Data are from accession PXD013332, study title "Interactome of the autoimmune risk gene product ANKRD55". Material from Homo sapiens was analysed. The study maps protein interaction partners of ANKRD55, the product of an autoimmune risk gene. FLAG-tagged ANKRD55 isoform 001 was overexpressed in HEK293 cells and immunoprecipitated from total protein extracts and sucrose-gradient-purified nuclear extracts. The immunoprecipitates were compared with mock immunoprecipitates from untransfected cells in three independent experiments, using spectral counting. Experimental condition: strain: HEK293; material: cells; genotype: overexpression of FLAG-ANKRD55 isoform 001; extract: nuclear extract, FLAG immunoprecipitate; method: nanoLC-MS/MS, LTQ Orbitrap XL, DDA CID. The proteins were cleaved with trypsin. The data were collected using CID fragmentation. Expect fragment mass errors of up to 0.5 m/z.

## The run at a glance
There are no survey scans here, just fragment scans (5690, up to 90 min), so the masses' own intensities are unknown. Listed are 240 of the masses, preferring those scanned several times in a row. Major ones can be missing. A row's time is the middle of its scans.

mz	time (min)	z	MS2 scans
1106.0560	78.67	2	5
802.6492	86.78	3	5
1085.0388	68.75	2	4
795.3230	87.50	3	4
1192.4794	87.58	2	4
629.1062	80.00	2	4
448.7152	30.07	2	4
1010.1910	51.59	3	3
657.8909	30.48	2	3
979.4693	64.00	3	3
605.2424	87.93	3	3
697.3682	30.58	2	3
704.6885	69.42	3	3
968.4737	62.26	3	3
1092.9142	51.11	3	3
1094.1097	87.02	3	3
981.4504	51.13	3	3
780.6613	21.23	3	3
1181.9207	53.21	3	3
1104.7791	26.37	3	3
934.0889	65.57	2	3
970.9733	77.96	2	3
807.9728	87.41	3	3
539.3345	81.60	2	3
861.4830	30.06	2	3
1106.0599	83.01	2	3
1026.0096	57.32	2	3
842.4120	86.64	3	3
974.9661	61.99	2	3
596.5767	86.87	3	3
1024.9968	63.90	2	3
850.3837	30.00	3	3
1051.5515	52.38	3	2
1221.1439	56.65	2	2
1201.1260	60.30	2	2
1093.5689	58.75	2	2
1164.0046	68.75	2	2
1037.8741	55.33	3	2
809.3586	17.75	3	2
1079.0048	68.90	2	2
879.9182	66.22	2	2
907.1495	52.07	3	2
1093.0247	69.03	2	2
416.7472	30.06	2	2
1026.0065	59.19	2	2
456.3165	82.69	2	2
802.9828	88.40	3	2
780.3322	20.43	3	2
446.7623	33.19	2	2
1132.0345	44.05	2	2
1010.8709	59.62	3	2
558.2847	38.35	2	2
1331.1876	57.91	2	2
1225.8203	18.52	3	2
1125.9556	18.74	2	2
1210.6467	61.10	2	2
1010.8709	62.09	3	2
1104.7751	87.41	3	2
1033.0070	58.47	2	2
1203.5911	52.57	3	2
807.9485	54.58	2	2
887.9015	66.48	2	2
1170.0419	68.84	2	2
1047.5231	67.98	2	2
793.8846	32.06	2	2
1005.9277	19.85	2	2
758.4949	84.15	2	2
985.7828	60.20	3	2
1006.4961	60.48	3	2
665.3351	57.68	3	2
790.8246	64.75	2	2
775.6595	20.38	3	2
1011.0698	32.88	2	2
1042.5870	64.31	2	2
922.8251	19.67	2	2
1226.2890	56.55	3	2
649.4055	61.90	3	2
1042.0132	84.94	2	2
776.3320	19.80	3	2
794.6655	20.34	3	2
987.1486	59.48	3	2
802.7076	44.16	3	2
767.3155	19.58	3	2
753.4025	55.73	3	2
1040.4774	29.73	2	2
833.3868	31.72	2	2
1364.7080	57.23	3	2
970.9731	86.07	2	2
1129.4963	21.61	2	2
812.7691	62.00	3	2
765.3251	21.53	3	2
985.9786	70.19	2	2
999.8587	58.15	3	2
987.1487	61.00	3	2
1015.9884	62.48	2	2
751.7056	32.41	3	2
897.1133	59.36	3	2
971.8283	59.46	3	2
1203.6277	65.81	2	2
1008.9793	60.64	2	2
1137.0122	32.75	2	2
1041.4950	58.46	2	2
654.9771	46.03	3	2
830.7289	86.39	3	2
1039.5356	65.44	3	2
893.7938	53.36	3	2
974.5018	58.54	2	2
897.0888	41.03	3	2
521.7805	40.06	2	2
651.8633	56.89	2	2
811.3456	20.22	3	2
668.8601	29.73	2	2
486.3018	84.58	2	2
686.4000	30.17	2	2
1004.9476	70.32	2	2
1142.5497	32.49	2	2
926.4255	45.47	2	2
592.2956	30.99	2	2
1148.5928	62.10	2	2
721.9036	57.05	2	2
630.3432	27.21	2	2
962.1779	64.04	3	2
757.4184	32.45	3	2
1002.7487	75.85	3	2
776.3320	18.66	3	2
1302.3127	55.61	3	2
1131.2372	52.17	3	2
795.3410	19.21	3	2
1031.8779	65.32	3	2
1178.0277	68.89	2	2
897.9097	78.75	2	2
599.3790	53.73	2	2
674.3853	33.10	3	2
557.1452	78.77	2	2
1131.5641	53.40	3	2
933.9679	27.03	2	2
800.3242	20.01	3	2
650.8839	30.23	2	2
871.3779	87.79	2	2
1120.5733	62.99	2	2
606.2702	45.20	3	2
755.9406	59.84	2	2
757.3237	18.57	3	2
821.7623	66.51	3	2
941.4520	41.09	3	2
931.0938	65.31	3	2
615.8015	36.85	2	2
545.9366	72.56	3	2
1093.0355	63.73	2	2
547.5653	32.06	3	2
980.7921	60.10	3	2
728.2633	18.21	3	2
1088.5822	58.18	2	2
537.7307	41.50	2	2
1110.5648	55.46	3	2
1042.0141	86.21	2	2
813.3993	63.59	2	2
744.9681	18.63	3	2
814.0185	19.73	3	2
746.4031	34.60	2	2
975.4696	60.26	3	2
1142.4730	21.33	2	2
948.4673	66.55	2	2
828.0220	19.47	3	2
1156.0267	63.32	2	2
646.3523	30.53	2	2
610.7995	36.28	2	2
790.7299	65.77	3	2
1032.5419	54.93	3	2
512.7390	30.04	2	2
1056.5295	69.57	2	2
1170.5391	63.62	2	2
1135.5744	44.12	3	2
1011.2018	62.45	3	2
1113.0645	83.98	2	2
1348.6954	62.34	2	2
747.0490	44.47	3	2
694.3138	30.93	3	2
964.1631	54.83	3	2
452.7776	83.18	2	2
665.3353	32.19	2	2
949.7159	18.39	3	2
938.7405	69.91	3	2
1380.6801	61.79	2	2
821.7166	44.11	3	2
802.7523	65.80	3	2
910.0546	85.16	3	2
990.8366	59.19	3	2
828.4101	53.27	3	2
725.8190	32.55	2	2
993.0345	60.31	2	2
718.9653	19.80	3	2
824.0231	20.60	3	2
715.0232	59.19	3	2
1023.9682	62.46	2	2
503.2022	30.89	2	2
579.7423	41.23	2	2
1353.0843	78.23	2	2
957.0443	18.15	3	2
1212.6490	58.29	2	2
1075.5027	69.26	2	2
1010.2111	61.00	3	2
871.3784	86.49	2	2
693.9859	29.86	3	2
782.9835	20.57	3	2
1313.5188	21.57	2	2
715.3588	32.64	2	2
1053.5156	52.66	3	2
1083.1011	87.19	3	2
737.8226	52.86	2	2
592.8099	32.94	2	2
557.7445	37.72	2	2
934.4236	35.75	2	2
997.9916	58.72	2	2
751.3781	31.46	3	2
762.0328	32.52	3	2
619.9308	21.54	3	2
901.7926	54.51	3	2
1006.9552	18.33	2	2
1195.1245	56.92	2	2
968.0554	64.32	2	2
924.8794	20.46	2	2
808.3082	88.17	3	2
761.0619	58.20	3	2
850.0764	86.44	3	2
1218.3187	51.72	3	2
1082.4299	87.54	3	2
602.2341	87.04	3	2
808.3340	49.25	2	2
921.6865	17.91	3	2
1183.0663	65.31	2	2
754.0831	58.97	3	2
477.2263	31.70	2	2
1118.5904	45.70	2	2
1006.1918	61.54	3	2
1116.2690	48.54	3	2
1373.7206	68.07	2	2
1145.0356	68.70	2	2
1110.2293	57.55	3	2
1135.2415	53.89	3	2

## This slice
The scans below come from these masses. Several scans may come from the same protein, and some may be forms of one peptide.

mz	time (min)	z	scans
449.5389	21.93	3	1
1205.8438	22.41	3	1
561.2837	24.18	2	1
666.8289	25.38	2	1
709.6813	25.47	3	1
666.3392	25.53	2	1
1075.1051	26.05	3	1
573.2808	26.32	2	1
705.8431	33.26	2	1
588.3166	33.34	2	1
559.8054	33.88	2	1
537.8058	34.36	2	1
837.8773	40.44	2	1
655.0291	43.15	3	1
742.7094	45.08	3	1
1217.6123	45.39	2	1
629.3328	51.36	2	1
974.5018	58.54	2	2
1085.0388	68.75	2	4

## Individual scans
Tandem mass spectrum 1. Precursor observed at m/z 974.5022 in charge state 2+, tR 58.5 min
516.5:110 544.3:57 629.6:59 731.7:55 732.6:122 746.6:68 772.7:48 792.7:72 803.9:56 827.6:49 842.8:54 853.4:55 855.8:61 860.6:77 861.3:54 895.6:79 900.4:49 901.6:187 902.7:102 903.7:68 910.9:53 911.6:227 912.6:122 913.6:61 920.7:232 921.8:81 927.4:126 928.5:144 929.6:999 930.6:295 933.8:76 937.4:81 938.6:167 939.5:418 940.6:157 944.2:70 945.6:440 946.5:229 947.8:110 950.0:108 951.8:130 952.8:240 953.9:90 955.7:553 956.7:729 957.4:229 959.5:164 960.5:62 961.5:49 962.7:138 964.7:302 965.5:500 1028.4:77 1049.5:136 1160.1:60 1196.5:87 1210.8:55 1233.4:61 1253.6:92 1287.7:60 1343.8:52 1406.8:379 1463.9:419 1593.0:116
Assigned peaks:
  516.5 y4 or y8-H2O++
  629.6 y5
  792.7 y6
  901.6 y14-H2O++
  920.7 y7
  921.8 y7 isotope
  965.5 precursor-H2O++
  1028.4 b8
  1049.5 y8
  1196.5 y9
  1406.8 y11
  1593.0 y12
Proposed sequence: QNLE[+57.0215]PLFEQYINNLR
Est. probability: 40%
Close rivals: QNLEPLFE[+57.0215]QYINNLR (prob. 20%)
The doubt is over which residue is modified.
Protein: Keratin, type II cytoskeletal 5 (KRT5, P13647) (or a close relative), a common contaminant, if the peptide is right

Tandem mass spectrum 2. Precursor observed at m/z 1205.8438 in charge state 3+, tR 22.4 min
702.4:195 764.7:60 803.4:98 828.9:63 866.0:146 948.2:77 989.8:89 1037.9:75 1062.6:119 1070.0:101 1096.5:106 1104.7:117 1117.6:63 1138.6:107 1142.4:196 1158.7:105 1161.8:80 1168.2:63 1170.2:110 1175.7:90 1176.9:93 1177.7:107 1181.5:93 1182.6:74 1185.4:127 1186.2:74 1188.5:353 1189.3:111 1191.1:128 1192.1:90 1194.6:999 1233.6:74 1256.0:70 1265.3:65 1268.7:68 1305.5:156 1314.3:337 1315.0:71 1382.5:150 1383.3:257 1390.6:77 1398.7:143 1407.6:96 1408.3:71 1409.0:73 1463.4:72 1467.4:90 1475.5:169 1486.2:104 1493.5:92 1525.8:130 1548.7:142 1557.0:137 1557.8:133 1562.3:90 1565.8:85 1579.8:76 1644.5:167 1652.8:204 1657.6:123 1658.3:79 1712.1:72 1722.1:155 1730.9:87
Assigned peaks:
  702.4 y6
  803.4 y7
  1062.6 y21++
  1117.6 y22-H2O++
  1168.2 b24-H2O++
  1170.2 y23++
  1314.3 y27++
  1382.5 y28++
  1390.6 y14-NH3
  1407.6 y14
  1475.5 y30++ or b15-NH3
  1486.2 b31++
  1557.0 y31++
  1652.8 b34++
  1657.6 y33++
Proposed sequence: SSQSNYGQHGSGSSQSSGYGQHGSSSGQTTGFGQ[+0.9840]HR
Est. probability: 75%
Protein: Filaggrin-2 (FLG2, Q5D862), a common contaminant, if the peptide is right

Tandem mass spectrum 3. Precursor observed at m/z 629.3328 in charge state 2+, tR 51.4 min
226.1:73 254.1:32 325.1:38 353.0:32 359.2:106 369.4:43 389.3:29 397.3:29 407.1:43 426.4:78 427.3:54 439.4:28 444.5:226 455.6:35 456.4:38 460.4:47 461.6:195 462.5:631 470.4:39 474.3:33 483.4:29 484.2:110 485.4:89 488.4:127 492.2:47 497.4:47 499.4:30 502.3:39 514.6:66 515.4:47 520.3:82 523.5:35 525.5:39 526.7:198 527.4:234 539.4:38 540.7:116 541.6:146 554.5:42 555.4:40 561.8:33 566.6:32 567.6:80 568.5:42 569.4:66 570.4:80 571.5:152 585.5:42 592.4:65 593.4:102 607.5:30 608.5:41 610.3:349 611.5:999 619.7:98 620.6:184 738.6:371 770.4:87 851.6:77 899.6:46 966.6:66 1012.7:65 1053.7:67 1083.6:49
Assigned peaks:
  359.2 y3
  389.3 b4-H2O
  407.1 b4
  426.4 y7++
  470.4 y4-H2O
  484.2 y8++
  488.4 y4
  502.3 b5-H2O
  520.3 b5
  527.4 y9++
  607.5 y5-H2O
  608.5 y5-NH3
  620.6 precursor-H2O++
  738.6 y6
  770.4 b7
  851.6 y7
  899.6 b8
  966.6 y8
  1012.7 b9
  1053.7 y9
  1083.6 b10
Proposed sequence: GFSDIIHELAR
Est. probability: 99%
Protein: Ankyrin repeat domain-containing protein 55 (ANKRD55, Q3KP44)

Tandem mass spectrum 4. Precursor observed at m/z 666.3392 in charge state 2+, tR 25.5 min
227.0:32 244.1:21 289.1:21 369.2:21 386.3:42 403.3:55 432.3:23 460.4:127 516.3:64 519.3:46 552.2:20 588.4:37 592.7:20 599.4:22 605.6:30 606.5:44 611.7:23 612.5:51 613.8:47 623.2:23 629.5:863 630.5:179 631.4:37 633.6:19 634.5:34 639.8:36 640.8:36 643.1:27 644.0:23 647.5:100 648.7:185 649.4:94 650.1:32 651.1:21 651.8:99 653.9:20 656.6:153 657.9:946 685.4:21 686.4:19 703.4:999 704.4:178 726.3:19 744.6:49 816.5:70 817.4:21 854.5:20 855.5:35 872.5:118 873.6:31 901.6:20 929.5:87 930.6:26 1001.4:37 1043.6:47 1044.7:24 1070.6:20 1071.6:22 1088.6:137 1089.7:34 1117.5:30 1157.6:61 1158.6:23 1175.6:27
Assigned peaks:
  244.1 b2
  289.1 y2
  386.3 y3-NH3
  403.3 y3
  432.3 a4
  460.4 b4
  516.3 y4
  588.4 b5
  612.5 y5-NH3
  629.5 y5
  630.5 y5 isotope
  685.4 b6-H2O
  703.4 b6
  704.4 b6 isotope
  744.6 y6
  816.5 b7
  817.4 b7 isotope
  854.5 y7-H2O
  855.5 y7-NH3
  872.5 y7
  873.6 y7 isotope
  929.5 b8
  930.6 b8 isotope
  1043.6 b9
  1044.7 b9 isotope
  1070.6 y9-H2O
  1071.6 y9-NH3
  1088.6 y9
  1089.7 y9 isotope
  1157.6 b10
  1158.6 b10 isotope
Proposed sequence: SRSEQDLLNNR
Est. probability: 99%
Protein: Ankyrin repeat domain-containing protein 55 (ANKRD55, Q3KP44)

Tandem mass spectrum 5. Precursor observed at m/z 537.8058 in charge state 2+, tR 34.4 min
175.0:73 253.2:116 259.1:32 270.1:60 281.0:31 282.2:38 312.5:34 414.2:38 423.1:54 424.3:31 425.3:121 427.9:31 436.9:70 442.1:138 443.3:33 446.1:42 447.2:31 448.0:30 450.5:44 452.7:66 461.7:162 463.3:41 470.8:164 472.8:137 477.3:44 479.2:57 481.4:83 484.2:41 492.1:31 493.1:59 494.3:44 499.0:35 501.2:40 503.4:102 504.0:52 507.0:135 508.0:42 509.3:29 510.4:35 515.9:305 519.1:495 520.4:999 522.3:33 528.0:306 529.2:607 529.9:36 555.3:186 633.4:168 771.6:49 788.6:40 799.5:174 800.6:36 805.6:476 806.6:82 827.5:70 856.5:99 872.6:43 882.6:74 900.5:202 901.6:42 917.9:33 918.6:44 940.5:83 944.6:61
Assigned peaks:
  175.0 y1
  253.2 b2-NH3
  259.1 y2-NH3
  270.1 b2
  414.2 a3
  423.1 y3
  425.3 b3-NH3
  442.1 b3
  443.3 b3 isotope
  481.4 y7++
  503.4 y4-NH3
  520.4 y4
  529.2 precursor-H2O++
  555.3 b4
  633.4 y5
  799.5 b6
  800.6 b6 isotope
  805.6 y6
  806.6 y6 isotope
  882.6 b7-H2O
  900.5 b7
  901.6 b7 isotope
Proposed sequence: IRD[+57.0215]LPFTR
Est. probability: 90%
Protein: Ankyrin repeat domain-containing protein 55 (ANKRD55, Q3KP44)

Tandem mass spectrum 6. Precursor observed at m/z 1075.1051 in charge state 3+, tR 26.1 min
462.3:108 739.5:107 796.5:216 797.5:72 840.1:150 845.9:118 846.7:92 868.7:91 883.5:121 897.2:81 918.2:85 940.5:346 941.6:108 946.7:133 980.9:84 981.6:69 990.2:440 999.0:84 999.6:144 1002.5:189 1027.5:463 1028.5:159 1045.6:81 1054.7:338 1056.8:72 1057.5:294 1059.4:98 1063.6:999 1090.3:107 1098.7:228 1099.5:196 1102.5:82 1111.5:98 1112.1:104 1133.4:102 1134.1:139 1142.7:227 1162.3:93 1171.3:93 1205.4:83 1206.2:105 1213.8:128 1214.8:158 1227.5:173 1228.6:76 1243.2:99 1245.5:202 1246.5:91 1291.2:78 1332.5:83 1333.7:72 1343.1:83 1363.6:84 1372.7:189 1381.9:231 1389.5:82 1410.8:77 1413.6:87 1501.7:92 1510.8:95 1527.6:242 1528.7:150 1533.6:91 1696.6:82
Assigned peaks:
  462.3 y6
  739.5 y9
  796.5 y10
  797.5 y10 isotope
  840.1 b21-H2O++
  845.9 y20++
  883.5 y11
  918.2 y22++
  940.5 y12
  941.6 y12 isotope
  946.7 y23++
  990.2 y24++
  999.0 b25++
  1002.5 b13
  1027.5 y13
  1028.5 y13 isotope
  1045.6 y25-H2O++
  1054.7 y25++
  1059.4 b14
  1063.6 b26++
  1098.7 y14
  1099.5 y14 isotope
  1102.5 y27-H2O++
  1111.5 y27++
  1142.7 b28++
  1171.3 b29++
  1213.8 y29++
  1214.8 b30++
  1227.5 y15 or b16-H2O
  1243.2 b31++
  1245.5 b16
  1246.5 b16 isotope
  1291.2 b33-H2O++
  1332.5 b17
  1372.7 b34-H2O++
  1381.9 b34++
  1413.6 y17
  1501.7 b38-H2O++
  1510.8 b38++
  1527.6 y19
  1528.7 y19 isotope
  1533.6 b20
  1696.6 b21
Proposed sequence: GGSGGSHGGGSGFGGESGGSYGGGEEASGSGGGYGGGSGK
Est. probability: 99%
Protein: Keratin, type I cytoskeletal 9 (KRT9, P35527) (or a close relative), a common contaminant

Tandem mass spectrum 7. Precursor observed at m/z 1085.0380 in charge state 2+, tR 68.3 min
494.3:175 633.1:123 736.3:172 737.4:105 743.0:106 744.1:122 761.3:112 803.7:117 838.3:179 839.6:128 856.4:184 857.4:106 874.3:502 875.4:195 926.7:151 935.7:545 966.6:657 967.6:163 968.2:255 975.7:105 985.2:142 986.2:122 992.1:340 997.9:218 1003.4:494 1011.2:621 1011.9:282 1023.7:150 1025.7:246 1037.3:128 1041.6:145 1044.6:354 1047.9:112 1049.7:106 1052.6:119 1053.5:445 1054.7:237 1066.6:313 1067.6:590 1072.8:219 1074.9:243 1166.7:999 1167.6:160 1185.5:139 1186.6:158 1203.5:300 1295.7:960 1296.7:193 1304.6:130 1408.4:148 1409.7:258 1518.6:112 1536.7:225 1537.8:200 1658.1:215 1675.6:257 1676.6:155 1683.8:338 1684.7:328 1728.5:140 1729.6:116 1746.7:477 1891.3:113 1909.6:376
Assigned peaks:
  494.3 y4
  633.1 b5
  736.3 y6
  737.4 y6 isotope
  744.1 b6-NH3
  761.3 b6
  856.4 b7-H2O
  874.3 b7
  875.4 b7 isotope
  935.7 y15++
  966.6 y8
  967.6 y8 isotope
  985.2 b8-H2O
  992.1 y16++
  1003.4 b8
  1049.7 y17++
  1166.7 y10
  1167.6 y10 isotope
  1185.5 b10-H2O
  1203.5 b10
  1295.7 y11
  1296.7 y11 isotope
  1304.6 b11
  1408.4 y12
  1536.7 y13
  1537.8 y13 isotope
  1675.6 b14
  1676.6 b14 isotope
  1683.8 y14
  1684.7 y14 isotope
  1746.7 b15
  1909.6 b16
Proposed sequence: ADLE[+57.0215]M[+15.9949]QIESLTEELAYLK
Est. probability: 85%
Protein: Keratin, type I cytoskeletal 10 (KRT10, P13645) (or a close relative), a common contaminant

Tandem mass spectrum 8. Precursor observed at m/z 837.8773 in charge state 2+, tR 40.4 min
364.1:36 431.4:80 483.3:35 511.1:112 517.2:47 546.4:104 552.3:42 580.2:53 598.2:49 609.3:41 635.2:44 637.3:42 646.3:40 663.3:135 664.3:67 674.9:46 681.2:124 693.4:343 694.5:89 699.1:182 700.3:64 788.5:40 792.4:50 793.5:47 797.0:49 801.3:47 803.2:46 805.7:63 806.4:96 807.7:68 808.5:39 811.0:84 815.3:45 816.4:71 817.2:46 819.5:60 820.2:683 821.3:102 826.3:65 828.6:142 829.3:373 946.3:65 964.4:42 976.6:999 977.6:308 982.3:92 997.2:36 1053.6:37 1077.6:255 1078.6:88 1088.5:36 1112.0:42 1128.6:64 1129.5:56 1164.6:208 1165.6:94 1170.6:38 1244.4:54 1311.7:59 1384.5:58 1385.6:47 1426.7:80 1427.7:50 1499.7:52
Assigned peaks:
  364.1 b3
  431.4 y3
  483.3 a4
  511.1 b4
  546.4 y4
  580.2 b5-H2O
  598.2 b5
  681.2 b6-H2O
  693.4 y5
  694.5 y5 isotope
  699.1 b6
  700.3 b6 isotope
  792.4 y6
  829.3 precursor-H2O++
  964.4 b9-H2O
  976.6 y8
  977.6 y8 isotope
  982.3 b9
  1077.6 y9
  1078.6 y9 isotope
  1164.6 y10
  1165.6 y10 isotope
  1244.4 b11
  1311.7 y11
  1426.7 y12
  1427.7 y12 isotope
Proposed sequence: TM[+15.9949]DFSTPSVFDQQR
Est. probability: 99%
Protein: Ankyrin repeat domain-containing protein 55 (ANKRD55, Q3KP44)

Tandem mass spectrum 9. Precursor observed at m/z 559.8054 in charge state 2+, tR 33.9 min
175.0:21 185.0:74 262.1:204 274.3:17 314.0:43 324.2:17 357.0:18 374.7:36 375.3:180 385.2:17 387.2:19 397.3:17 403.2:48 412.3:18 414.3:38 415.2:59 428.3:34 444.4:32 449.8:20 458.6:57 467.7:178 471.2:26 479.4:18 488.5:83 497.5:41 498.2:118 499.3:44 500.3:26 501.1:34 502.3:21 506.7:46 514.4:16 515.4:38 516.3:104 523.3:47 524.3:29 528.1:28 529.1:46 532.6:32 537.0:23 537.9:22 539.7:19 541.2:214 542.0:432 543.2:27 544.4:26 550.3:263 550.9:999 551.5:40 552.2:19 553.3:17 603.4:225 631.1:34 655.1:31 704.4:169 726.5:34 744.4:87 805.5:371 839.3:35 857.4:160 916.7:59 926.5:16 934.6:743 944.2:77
Assigned peaks:
  175.0 y1
  262.1 y2
  375.3 y3
  403.2 y7++
  415.2 b4
  467.7 y8++
  488.5 y4
  498.2 b5-H2O
  499.3 b5-H2O isotope
  516.3 b5
  550.9 precursor-H2O++
  603.4 y5
  704.4 y6
  726.5 b7-H2O
  744.4 b7
  805.5 y7
  839.3 b8-H2O
  857.4 b8
  934.6 y8
Proposed sequence: AIETTDIISR
Est. probability: 99%
Protein: Serine/threonine-protein phosphatase PGAM5, mitochondrial (PGAM5, Q96HS1)

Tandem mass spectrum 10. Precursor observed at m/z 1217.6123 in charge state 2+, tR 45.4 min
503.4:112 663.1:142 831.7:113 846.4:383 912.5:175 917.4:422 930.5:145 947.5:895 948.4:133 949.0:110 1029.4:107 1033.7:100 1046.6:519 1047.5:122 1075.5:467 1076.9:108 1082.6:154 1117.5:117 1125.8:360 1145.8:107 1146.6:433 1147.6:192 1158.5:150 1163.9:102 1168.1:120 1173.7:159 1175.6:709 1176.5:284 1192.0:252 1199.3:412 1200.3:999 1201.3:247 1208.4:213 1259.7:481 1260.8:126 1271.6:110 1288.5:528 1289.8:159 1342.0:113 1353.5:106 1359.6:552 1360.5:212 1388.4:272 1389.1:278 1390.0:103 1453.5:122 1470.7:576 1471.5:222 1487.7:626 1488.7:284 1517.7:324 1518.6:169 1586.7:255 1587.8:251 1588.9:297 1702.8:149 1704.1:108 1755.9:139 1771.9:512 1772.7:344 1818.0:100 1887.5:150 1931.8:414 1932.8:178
Assigned peaks:
  503.4 y4
  846.4 y7
  917.4 y8
  930.5 b8-NH3
  947.5 b8
  948.4 b8 isotope
  1029.4 y9-NH3
  1046.6 y9
  1075.5 b9
  1125.8 y19++
  1146.6 b10
  1147.6 b10 isotope
  1158.5 y10-NH3
  1175.6 y10
  1176.5 y10 isotope
  1208.4 precursor-H2O++
  1259.7 b11
  1260.8 b11 isotope
  1271.6 y11-NH3
  1288.5 y11
  1359.6 y12
  1360.5 y12 isotope
  1487.7 y13
  1488.7 y13 isotope
  1517.7 b13
  1518.6 b13 isotope
  1586.7 y14
  1587.8 y14 isotope
  1588.9 b14
  1702.8 b15
  1771.9 y15
  1772.7 y15 isotope
  1931.8 b17
  1932.8 b17 isotope
Proposed sequence: LASYLDK[+57.0215]VQALEEANNDLENK
Est. probability: 75%
Close rivals: LASYLD[+57.0215]KVQALEEANNDLENK (prob. 15%)
The doubt is over which residue is modified.
Protein: Keratin, type I cytoskeletal 9 (KRT9, P35527) (or a close relative), a common contaminant

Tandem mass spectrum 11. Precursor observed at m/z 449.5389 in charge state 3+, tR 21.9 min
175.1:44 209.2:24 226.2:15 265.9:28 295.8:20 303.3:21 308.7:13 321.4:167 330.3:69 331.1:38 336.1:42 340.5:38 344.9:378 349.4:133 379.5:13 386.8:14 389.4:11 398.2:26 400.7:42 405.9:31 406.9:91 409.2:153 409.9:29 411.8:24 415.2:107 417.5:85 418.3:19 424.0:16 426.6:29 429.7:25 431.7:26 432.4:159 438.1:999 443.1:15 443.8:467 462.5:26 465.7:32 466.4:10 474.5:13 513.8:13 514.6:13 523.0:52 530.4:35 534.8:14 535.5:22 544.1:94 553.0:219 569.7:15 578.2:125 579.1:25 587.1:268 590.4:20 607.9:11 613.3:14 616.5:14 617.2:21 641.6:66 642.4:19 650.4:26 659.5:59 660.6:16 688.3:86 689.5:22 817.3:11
Assigned peaks:
  209.2 y3++
  295.8 b5-H3PO4++
  321.4 y5-H2O++
  330.3 y5++
  344.9 b5++
  409.2 b6++
  411.8 y6++
  443.8 precursor-H2O+++
  465.7 b7++
  530.4 y4
  553.0 y8++
  587.1 b9++
  659.5 y5
  660.6 y5 isotope
  688.3 b5
  689.5 b5 isotope
Proposed sequence: LES[+79.9663]DYEILER
Est. probability: 45%
Close rivals: LESDY[+79.9663]EILER (prob. 15%)
The doubt is over which residue is modified.
Protein: Isoleucine--tRNA ligase, cytoplasmic (IARS1, P41252), if the peptide is right

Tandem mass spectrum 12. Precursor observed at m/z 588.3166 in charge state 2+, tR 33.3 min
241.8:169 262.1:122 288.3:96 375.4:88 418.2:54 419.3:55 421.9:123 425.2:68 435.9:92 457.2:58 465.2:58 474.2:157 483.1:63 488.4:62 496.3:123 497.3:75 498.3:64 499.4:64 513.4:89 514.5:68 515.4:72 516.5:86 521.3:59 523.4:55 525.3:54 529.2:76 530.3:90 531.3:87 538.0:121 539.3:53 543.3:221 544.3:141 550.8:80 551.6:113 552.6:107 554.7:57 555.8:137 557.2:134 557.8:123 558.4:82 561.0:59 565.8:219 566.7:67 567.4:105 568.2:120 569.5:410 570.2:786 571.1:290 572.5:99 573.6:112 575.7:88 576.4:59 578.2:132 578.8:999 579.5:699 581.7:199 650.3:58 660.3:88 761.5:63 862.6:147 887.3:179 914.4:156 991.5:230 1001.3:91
Against scan 9, the neutral mass is about 57.02 Da heavier. Recurring here: scan 9's y2, y3 and y4. Shifted by that mass: that scan's b8 to 914.4, y5 to 660.3, y6 to 761.5, y7 to 862.6, y8 to 991.5.
Assigned peaks:
  262.1 y2
  375.4 y3
  488.4 y4
  496.3 y8++
  578.8 precursor-H2O++
  660.3 y5
  761.5 y6
  862.6 y7
  914.4 b8
  991.5 y8
Proposed sequence: AIETTD[+57.0215]IISR
Est. probability: 90%
Protein: Serine/threonine-protein phosphatase PGAM5, mitochondrial (PGAM5, Q96HS1)

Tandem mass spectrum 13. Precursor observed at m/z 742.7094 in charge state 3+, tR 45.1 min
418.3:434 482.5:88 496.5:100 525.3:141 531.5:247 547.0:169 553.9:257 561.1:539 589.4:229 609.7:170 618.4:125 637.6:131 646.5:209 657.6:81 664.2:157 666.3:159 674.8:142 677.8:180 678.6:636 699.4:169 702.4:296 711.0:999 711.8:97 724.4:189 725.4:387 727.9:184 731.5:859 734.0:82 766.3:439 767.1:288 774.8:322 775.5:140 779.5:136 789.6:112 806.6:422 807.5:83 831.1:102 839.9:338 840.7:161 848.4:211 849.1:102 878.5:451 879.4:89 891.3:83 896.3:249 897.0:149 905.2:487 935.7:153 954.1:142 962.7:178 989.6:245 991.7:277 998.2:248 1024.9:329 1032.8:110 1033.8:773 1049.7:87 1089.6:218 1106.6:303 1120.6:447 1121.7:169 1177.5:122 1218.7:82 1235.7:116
Assigned peaks: no ion series assigned
Proposed sequence: no peptide assigned

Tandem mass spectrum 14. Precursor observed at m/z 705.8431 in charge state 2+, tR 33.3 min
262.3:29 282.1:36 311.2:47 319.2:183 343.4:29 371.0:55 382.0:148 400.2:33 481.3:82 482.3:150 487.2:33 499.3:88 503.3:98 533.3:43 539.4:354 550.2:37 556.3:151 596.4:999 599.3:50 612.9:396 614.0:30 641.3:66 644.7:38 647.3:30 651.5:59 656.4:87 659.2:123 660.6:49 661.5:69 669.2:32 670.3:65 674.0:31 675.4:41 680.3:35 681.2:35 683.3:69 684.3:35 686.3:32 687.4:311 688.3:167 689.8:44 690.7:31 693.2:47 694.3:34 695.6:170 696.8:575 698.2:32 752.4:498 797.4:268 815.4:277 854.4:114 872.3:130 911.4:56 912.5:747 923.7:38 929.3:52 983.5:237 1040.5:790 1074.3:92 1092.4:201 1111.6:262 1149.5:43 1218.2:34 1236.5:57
Assigned peaks:
  262.3 y2
  282.1 b3-H2O
  319.2 y3
  343.4 a4
  400.2 a5
  481.3 b6-H2O
  482.3 y4
  499.3 b6
  539.4 y5
  556.3 y12++
  596.4 y6
  612.9 y13++
  641.3 b7-H2O
  656.4 y14++
  659.2 b7
  695.6 y7
  696.8 precursor-H2O++
  752.4 y8
  797.4 b9-H2O
  815.4 b9
  854.4 b10-H2O
  872.3 b10
  911.4 b11-H2O
  912.5 y9
  929.3 b11
  983.5 y10
  1040.5 y11
  1092.4 b12
  1111.6 y12
  1149.5 b13
  1236.5 b14
Proposed sequence: VSLAGAC[+57.0215]GVGGYGSR
Est. probability: 99%
Protein: Keratin, type II cytoskeletal 5 (KRT5, P13647) (or a close relative), a common contaminant

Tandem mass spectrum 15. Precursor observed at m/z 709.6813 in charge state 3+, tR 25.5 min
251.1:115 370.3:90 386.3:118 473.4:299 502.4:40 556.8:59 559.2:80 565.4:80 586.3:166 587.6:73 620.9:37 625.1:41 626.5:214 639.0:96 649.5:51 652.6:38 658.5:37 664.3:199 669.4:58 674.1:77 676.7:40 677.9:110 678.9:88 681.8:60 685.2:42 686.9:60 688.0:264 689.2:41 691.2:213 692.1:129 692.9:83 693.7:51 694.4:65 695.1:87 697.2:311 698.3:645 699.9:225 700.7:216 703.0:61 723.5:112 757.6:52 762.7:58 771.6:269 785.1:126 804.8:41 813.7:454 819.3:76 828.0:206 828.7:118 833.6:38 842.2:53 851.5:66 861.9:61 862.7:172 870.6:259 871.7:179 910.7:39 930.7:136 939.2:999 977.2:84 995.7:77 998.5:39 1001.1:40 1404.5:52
Assigned peaks:
  251.1 b2
  386.3 y3
  473.4 y4
  559.2 b4
  565.4 b10++
  586.3 y5
  620.9 y10++
  626.5 y16+++
  639.0 b11++
  649.5 y11++
  664.3 y17+++
  703.0 b12++
  723.5 y6
  771.6 b13++
  785.1 y14++
  828.0 b14++
  842.2 y15++
  851.5 y7
  862.7 b15-H2O++
  939.2 y16++
  977.2 b17++
  995.7 y17++
  1404.5 b12
Proposed sequence: HLH[+57.0215]NPSSGQNFQHLSPNR
Est. probability: 70%
Protein: Ankyrin repeat domain-containing protein 55 (ANKRD55, Q3KP44), if the peptide is right

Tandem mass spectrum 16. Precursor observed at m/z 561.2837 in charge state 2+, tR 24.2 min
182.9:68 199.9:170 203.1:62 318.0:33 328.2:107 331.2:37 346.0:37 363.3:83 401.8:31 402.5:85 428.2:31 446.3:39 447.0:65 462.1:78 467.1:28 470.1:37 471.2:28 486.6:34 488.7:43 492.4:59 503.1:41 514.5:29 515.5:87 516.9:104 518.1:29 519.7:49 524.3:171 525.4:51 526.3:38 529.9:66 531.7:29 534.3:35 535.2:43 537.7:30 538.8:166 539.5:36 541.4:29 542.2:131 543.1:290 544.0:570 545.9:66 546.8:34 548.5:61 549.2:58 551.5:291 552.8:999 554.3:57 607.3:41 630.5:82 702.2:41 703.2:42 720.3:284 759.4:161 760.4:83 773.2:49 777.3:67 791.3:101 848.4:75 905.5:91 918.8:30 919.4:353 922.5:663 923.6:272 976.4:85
Assigned peaks:
  199.9 b2
  331.2 y2
  346.0 b3-NH3
  363.3 b3
  402.5 y3
  492.4 b4
  516.9 y8-H2O++
  630.5 y5
  720.3 b6
  759.4 y6
  760.4 y6 isotope
  791.3 b7
  905.5 y7-NH3
  919.4 a8
  922.5 y7
  923.6 y7 isotope
Proposed sequence: AQYEEVARR
Est. probability: 90%
Protein: Keratin, type II cuticular Hb4 (KRT84, Q9NSB2) (or a close relative), a common contaminant

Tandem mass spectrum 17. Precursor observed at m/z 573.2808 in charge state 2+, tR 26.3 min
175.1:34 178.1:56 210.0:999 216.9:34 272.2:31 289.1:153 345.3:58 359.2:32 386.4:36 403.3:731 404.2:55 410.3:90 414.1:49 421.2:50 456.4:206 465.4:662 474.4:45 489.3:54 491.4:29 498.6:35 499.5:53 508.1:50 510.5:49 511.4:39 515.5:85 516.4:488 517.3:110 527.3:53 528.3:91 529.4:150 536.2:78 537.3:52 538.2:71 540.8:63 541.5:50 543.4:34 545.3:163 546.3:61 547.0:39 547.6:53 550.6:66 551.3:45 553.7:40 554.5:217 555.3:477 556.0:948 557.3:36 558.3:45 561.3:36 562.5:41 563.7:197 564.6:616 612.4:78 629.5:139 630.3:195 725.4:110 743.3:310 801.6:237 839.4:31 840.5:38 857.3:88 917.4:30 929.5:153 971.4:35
Relative to scan 4, this peptide measures about 186.12 Da lighter. Recurring here: scan 4's y2, y3, y4 and y5. Shifted by that mass: scan 4's b7 to 630.3 (b5 here), b8 to 743.3 (b6 here), b9 to 857.3 (b7 here), b10 to 971.4 (b8 here).
Assigned peaks:
  175.1 y1
  272.2 y2-NH3
  289.1 y2
  345.3 b3
  403.3 y3
  404.2 y3 isotope
  456.4 y7-H2O++
  465.4 y7++
  516.4 y4
  564.6 precursor-H2O++
  629.5 y5
  630.3 b5
  725.4 b6-H2O
  743.3 b6
  801.6 y6
  839.4 b7-H2O
  840.5 b7-NH3
  857.3 b7
  929.5 y7
  971.4 b8
Proposed sequence: SEQD[+57.0215]LLNNR
Est. probability: 90%
Protein: Ankyrin repeat domain-containing protein 55 (ANKRD55, Q3KP44)

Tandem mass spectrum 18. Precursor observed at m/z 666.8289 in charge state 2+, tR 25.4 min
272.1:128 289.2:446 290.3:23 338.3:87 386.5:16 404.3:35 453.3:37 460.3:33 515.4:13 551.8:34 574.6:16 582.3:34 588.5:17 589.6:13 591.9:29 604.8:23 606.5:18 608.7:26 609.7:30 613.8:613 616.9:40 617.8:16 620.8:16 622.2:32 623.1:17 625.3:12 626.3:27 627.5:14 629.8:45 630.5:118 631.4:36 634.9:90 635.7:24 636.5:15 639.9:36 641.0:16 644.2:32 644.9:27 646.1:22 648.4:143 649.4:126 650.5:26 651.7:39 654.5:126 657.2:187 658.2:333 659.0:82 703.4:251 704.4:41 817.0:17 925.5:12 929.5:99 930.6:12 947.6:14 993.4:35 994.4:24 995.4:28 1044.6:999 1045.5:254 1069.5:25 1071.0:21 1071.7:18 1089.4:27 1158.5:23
Against scan 4, this peptide measures about 0.98 Da heavier. The peaks in common include that scan's b4, b6, b8 and y2.
Assigned peaks:
  289.2 y2
  404.3 y3
  460.3 b4
  630.5 y5
  631.4 y5 isotope
  658.2 precursor-H2O++
  703.4 b6
  704.4 b6 isotope
  929.5 b8
  930.6 b8 isotope
  1044.6 b9
  1045.5 b9 isotope
  1158.5 b10
Proposed sequence: SRSEQDLLN[+0.9840]NR
Est. probability: 99%
Protein: Ankyrin repeat domain-containing protein 55 (ANKRD55, Q3KP44)

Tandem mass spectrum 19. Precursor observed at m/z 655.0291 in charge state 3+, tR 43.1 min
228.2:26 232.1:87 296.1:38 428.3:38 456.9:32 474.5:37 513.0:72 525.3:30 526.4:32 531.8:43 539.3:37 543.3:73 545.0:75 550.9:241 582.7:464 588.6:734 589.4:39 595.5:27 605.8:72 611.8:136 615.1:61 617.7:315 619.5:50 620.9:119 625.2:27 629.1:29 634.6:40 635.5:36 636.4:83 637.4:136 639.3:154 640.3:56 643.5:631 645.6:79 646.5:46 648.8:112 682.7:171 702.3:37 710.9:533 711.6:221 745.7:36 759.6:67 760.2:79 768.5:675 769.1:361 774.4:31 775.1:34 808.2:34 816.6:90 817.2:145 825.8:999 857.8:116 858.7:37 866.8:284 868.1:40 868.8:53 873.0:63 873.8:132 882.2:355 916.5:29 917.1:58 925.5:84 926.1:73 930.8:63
Assigned peaks:
  232.1 y2
  428.3 b4
  525.3 b5-H2O
  531.8 y9++
  543.3 b5
  550.9 y15+++
  582.7 y10++
  588.6 y16+++
  617.7 y17+++
  639.3 y11++
  682.7 y12++ or b13++
  710.9 y13++
  768.5 y14++
  816.6 y15-H2O++
  825.8 y15++
  857.8 b16-H2O++ or b16-NH3++
  866.8 b16++
  882.2 y16++
  925.5 y8 or y17++
Proposed sequence: LSLNN[+0.9840]GSITHLVIRPN[+0.9840]GR
Est. probability: 95%
Protein: Serine/threonine-protein phosphatase PGAM5, mitochondrial (PGAM5, Q96HS1)

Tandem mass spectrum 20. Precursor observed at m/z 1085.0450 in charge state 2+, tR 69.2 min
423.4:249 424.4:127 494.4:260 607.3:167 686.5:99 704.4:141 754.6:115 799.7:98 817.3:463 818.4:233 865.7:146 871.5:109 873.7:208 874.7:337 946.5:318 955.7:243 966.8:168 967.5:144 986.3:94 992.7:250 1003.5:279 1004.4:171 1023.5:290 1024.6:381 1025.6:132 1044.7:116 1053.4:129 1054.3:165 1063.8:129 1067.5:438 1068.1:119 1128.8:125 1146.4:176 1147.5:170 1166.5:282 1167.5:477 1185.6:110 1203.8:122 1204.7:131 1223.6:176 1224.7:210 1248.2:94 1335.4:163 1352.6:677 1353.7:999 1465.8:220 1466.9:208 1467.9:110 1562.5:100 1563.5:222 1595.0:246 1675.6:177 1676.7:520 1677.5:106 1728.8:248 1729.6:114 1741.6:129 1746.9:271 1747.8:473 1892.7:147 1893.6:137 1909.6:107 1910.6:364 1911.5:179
The same precursor as scan 7. A modification may sit on another residue here, which would move the fragments between the two sites. Shared peaks include scan 7's b8, b10, b15, y4 and y10.
Assigned peaks:
  423.4 y3
  494.4 y4
  607.3 y5
  704.4 b6
  817.3 b7
  818.4 b7 isotope
  865.7 y7
  986.3 b8-NH3
  1003.5 b8
  1004.4 b8 isotope
  1166.5 y10
  1185.6 b10-H2O
  1203.8 b10
  1352.6 y11
  1465.8 y12
  1466.9 y12 isotope
  1728.8 b15-H2O
  1729.6 b15-H2O isotope
  1746.9 b15
Proposed sequence: ADLEM[+15.9949]QIE[+57.0215]SLTEELAYLK
Est. probability: 65%
Protein: Keratin, type I cytoskeletal 10 (KRT10, P13645) (or a close relative), a common contaminant, if the peptide is right

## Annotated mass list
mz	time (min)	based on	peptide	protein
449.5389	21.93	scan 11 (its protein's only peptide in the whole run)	LES[+79.9663]DYEILER (only a guess)	IARS1, if the peptide is right (rests on one peptide)
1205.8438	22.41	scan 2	SSQSNYGQHGSGSSQSSGYGQHGSSSGQTTGFGQ[+0.9840]HR (uncertain)	FLG2, a contaminant, if the peptide is right
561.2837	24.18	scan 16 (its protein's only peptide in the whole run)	AQYEEVARR	KRT84 (or a close relative), a contaminant (rests on one peptide)
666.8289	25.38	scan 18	SRSEQDLLN[+0.9840]NR	ANKRD55
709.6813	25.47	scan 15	HLH[+57.0215]NPSSGQNFQHLSPNR (uncertain)	ANKRD55, if the peptide is right
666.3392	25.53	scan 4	SRSEQDLLNNR	ANKRD55
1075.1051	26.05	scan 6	GGSGGSHGGGSGFGGESGGSYGGGEEASGSGGGYGGGSGK	KRT9 (or a close relative), a contaminant
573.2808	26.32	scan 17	SEQD[+57.0215]LLNNR	ANKRD55
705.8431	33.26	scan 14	VSLAGAC[+57.0215]GVGGYGSR	KRT5 (or a close relative), a contaminant
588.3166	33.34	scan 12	AIETTD[+57.0215]IISR	PGAM5
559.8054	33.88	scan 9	AIETTDIISR	PGAM5
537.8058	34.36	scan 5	IRD[+57.0215]LPFTR	ANKRD55
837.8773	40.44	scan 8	TM[+15.9949]DFSTPSVFDQQR	ANKRD55
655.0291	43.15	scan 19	LSLNN[+0.9840]GSITHLVIRPN[+0.9840]GR	PGAM5
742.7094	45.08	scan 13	no label	-
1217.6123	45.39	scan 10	LASYLDK[+57.0215]VQALEEANNDLENK (site uncertain)	KRT9 (or a close relative), a contaminant
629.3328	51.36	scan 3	GFSDIIHELAR	ANKRD55
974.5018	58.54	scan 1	QNLE[+57.0215]PLFEQYINNLR (only a guess)	KRT5 (or a close relative), a contaminant, if the peptide is right
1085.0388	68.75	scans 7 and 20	ADLE[+57.0215]M[+15.9949]QIESLTEELAYLK	KRT10 (or a close relative), a contaminant

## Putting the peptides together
- Scans 3, 4, 5, 8, 17 and 18: 5 peptides of Ankyrin repeat domain-containing protein 55 (ANKRD55, Q3KP44). These scans cover residues 6-19, 242-252, 473-483 and 557-564 of its 614 residues. Scan 15 may belong here too.
- Scans 6 and 10: 2 peptides of Keratin, type I cytoskeletal 9 (KRT9, P35527), a common contaminant. These scans cover residues 164-184 and 580-619 of its 623 residues.
- Scans 9, 12 and 19: 2 peptides of Serine/threonine-protein phosphatase PGAM5, mitochondrial (PGAM5, Q96HS1). These scans cover residues 153-162 and 252-269 of its 289 residues.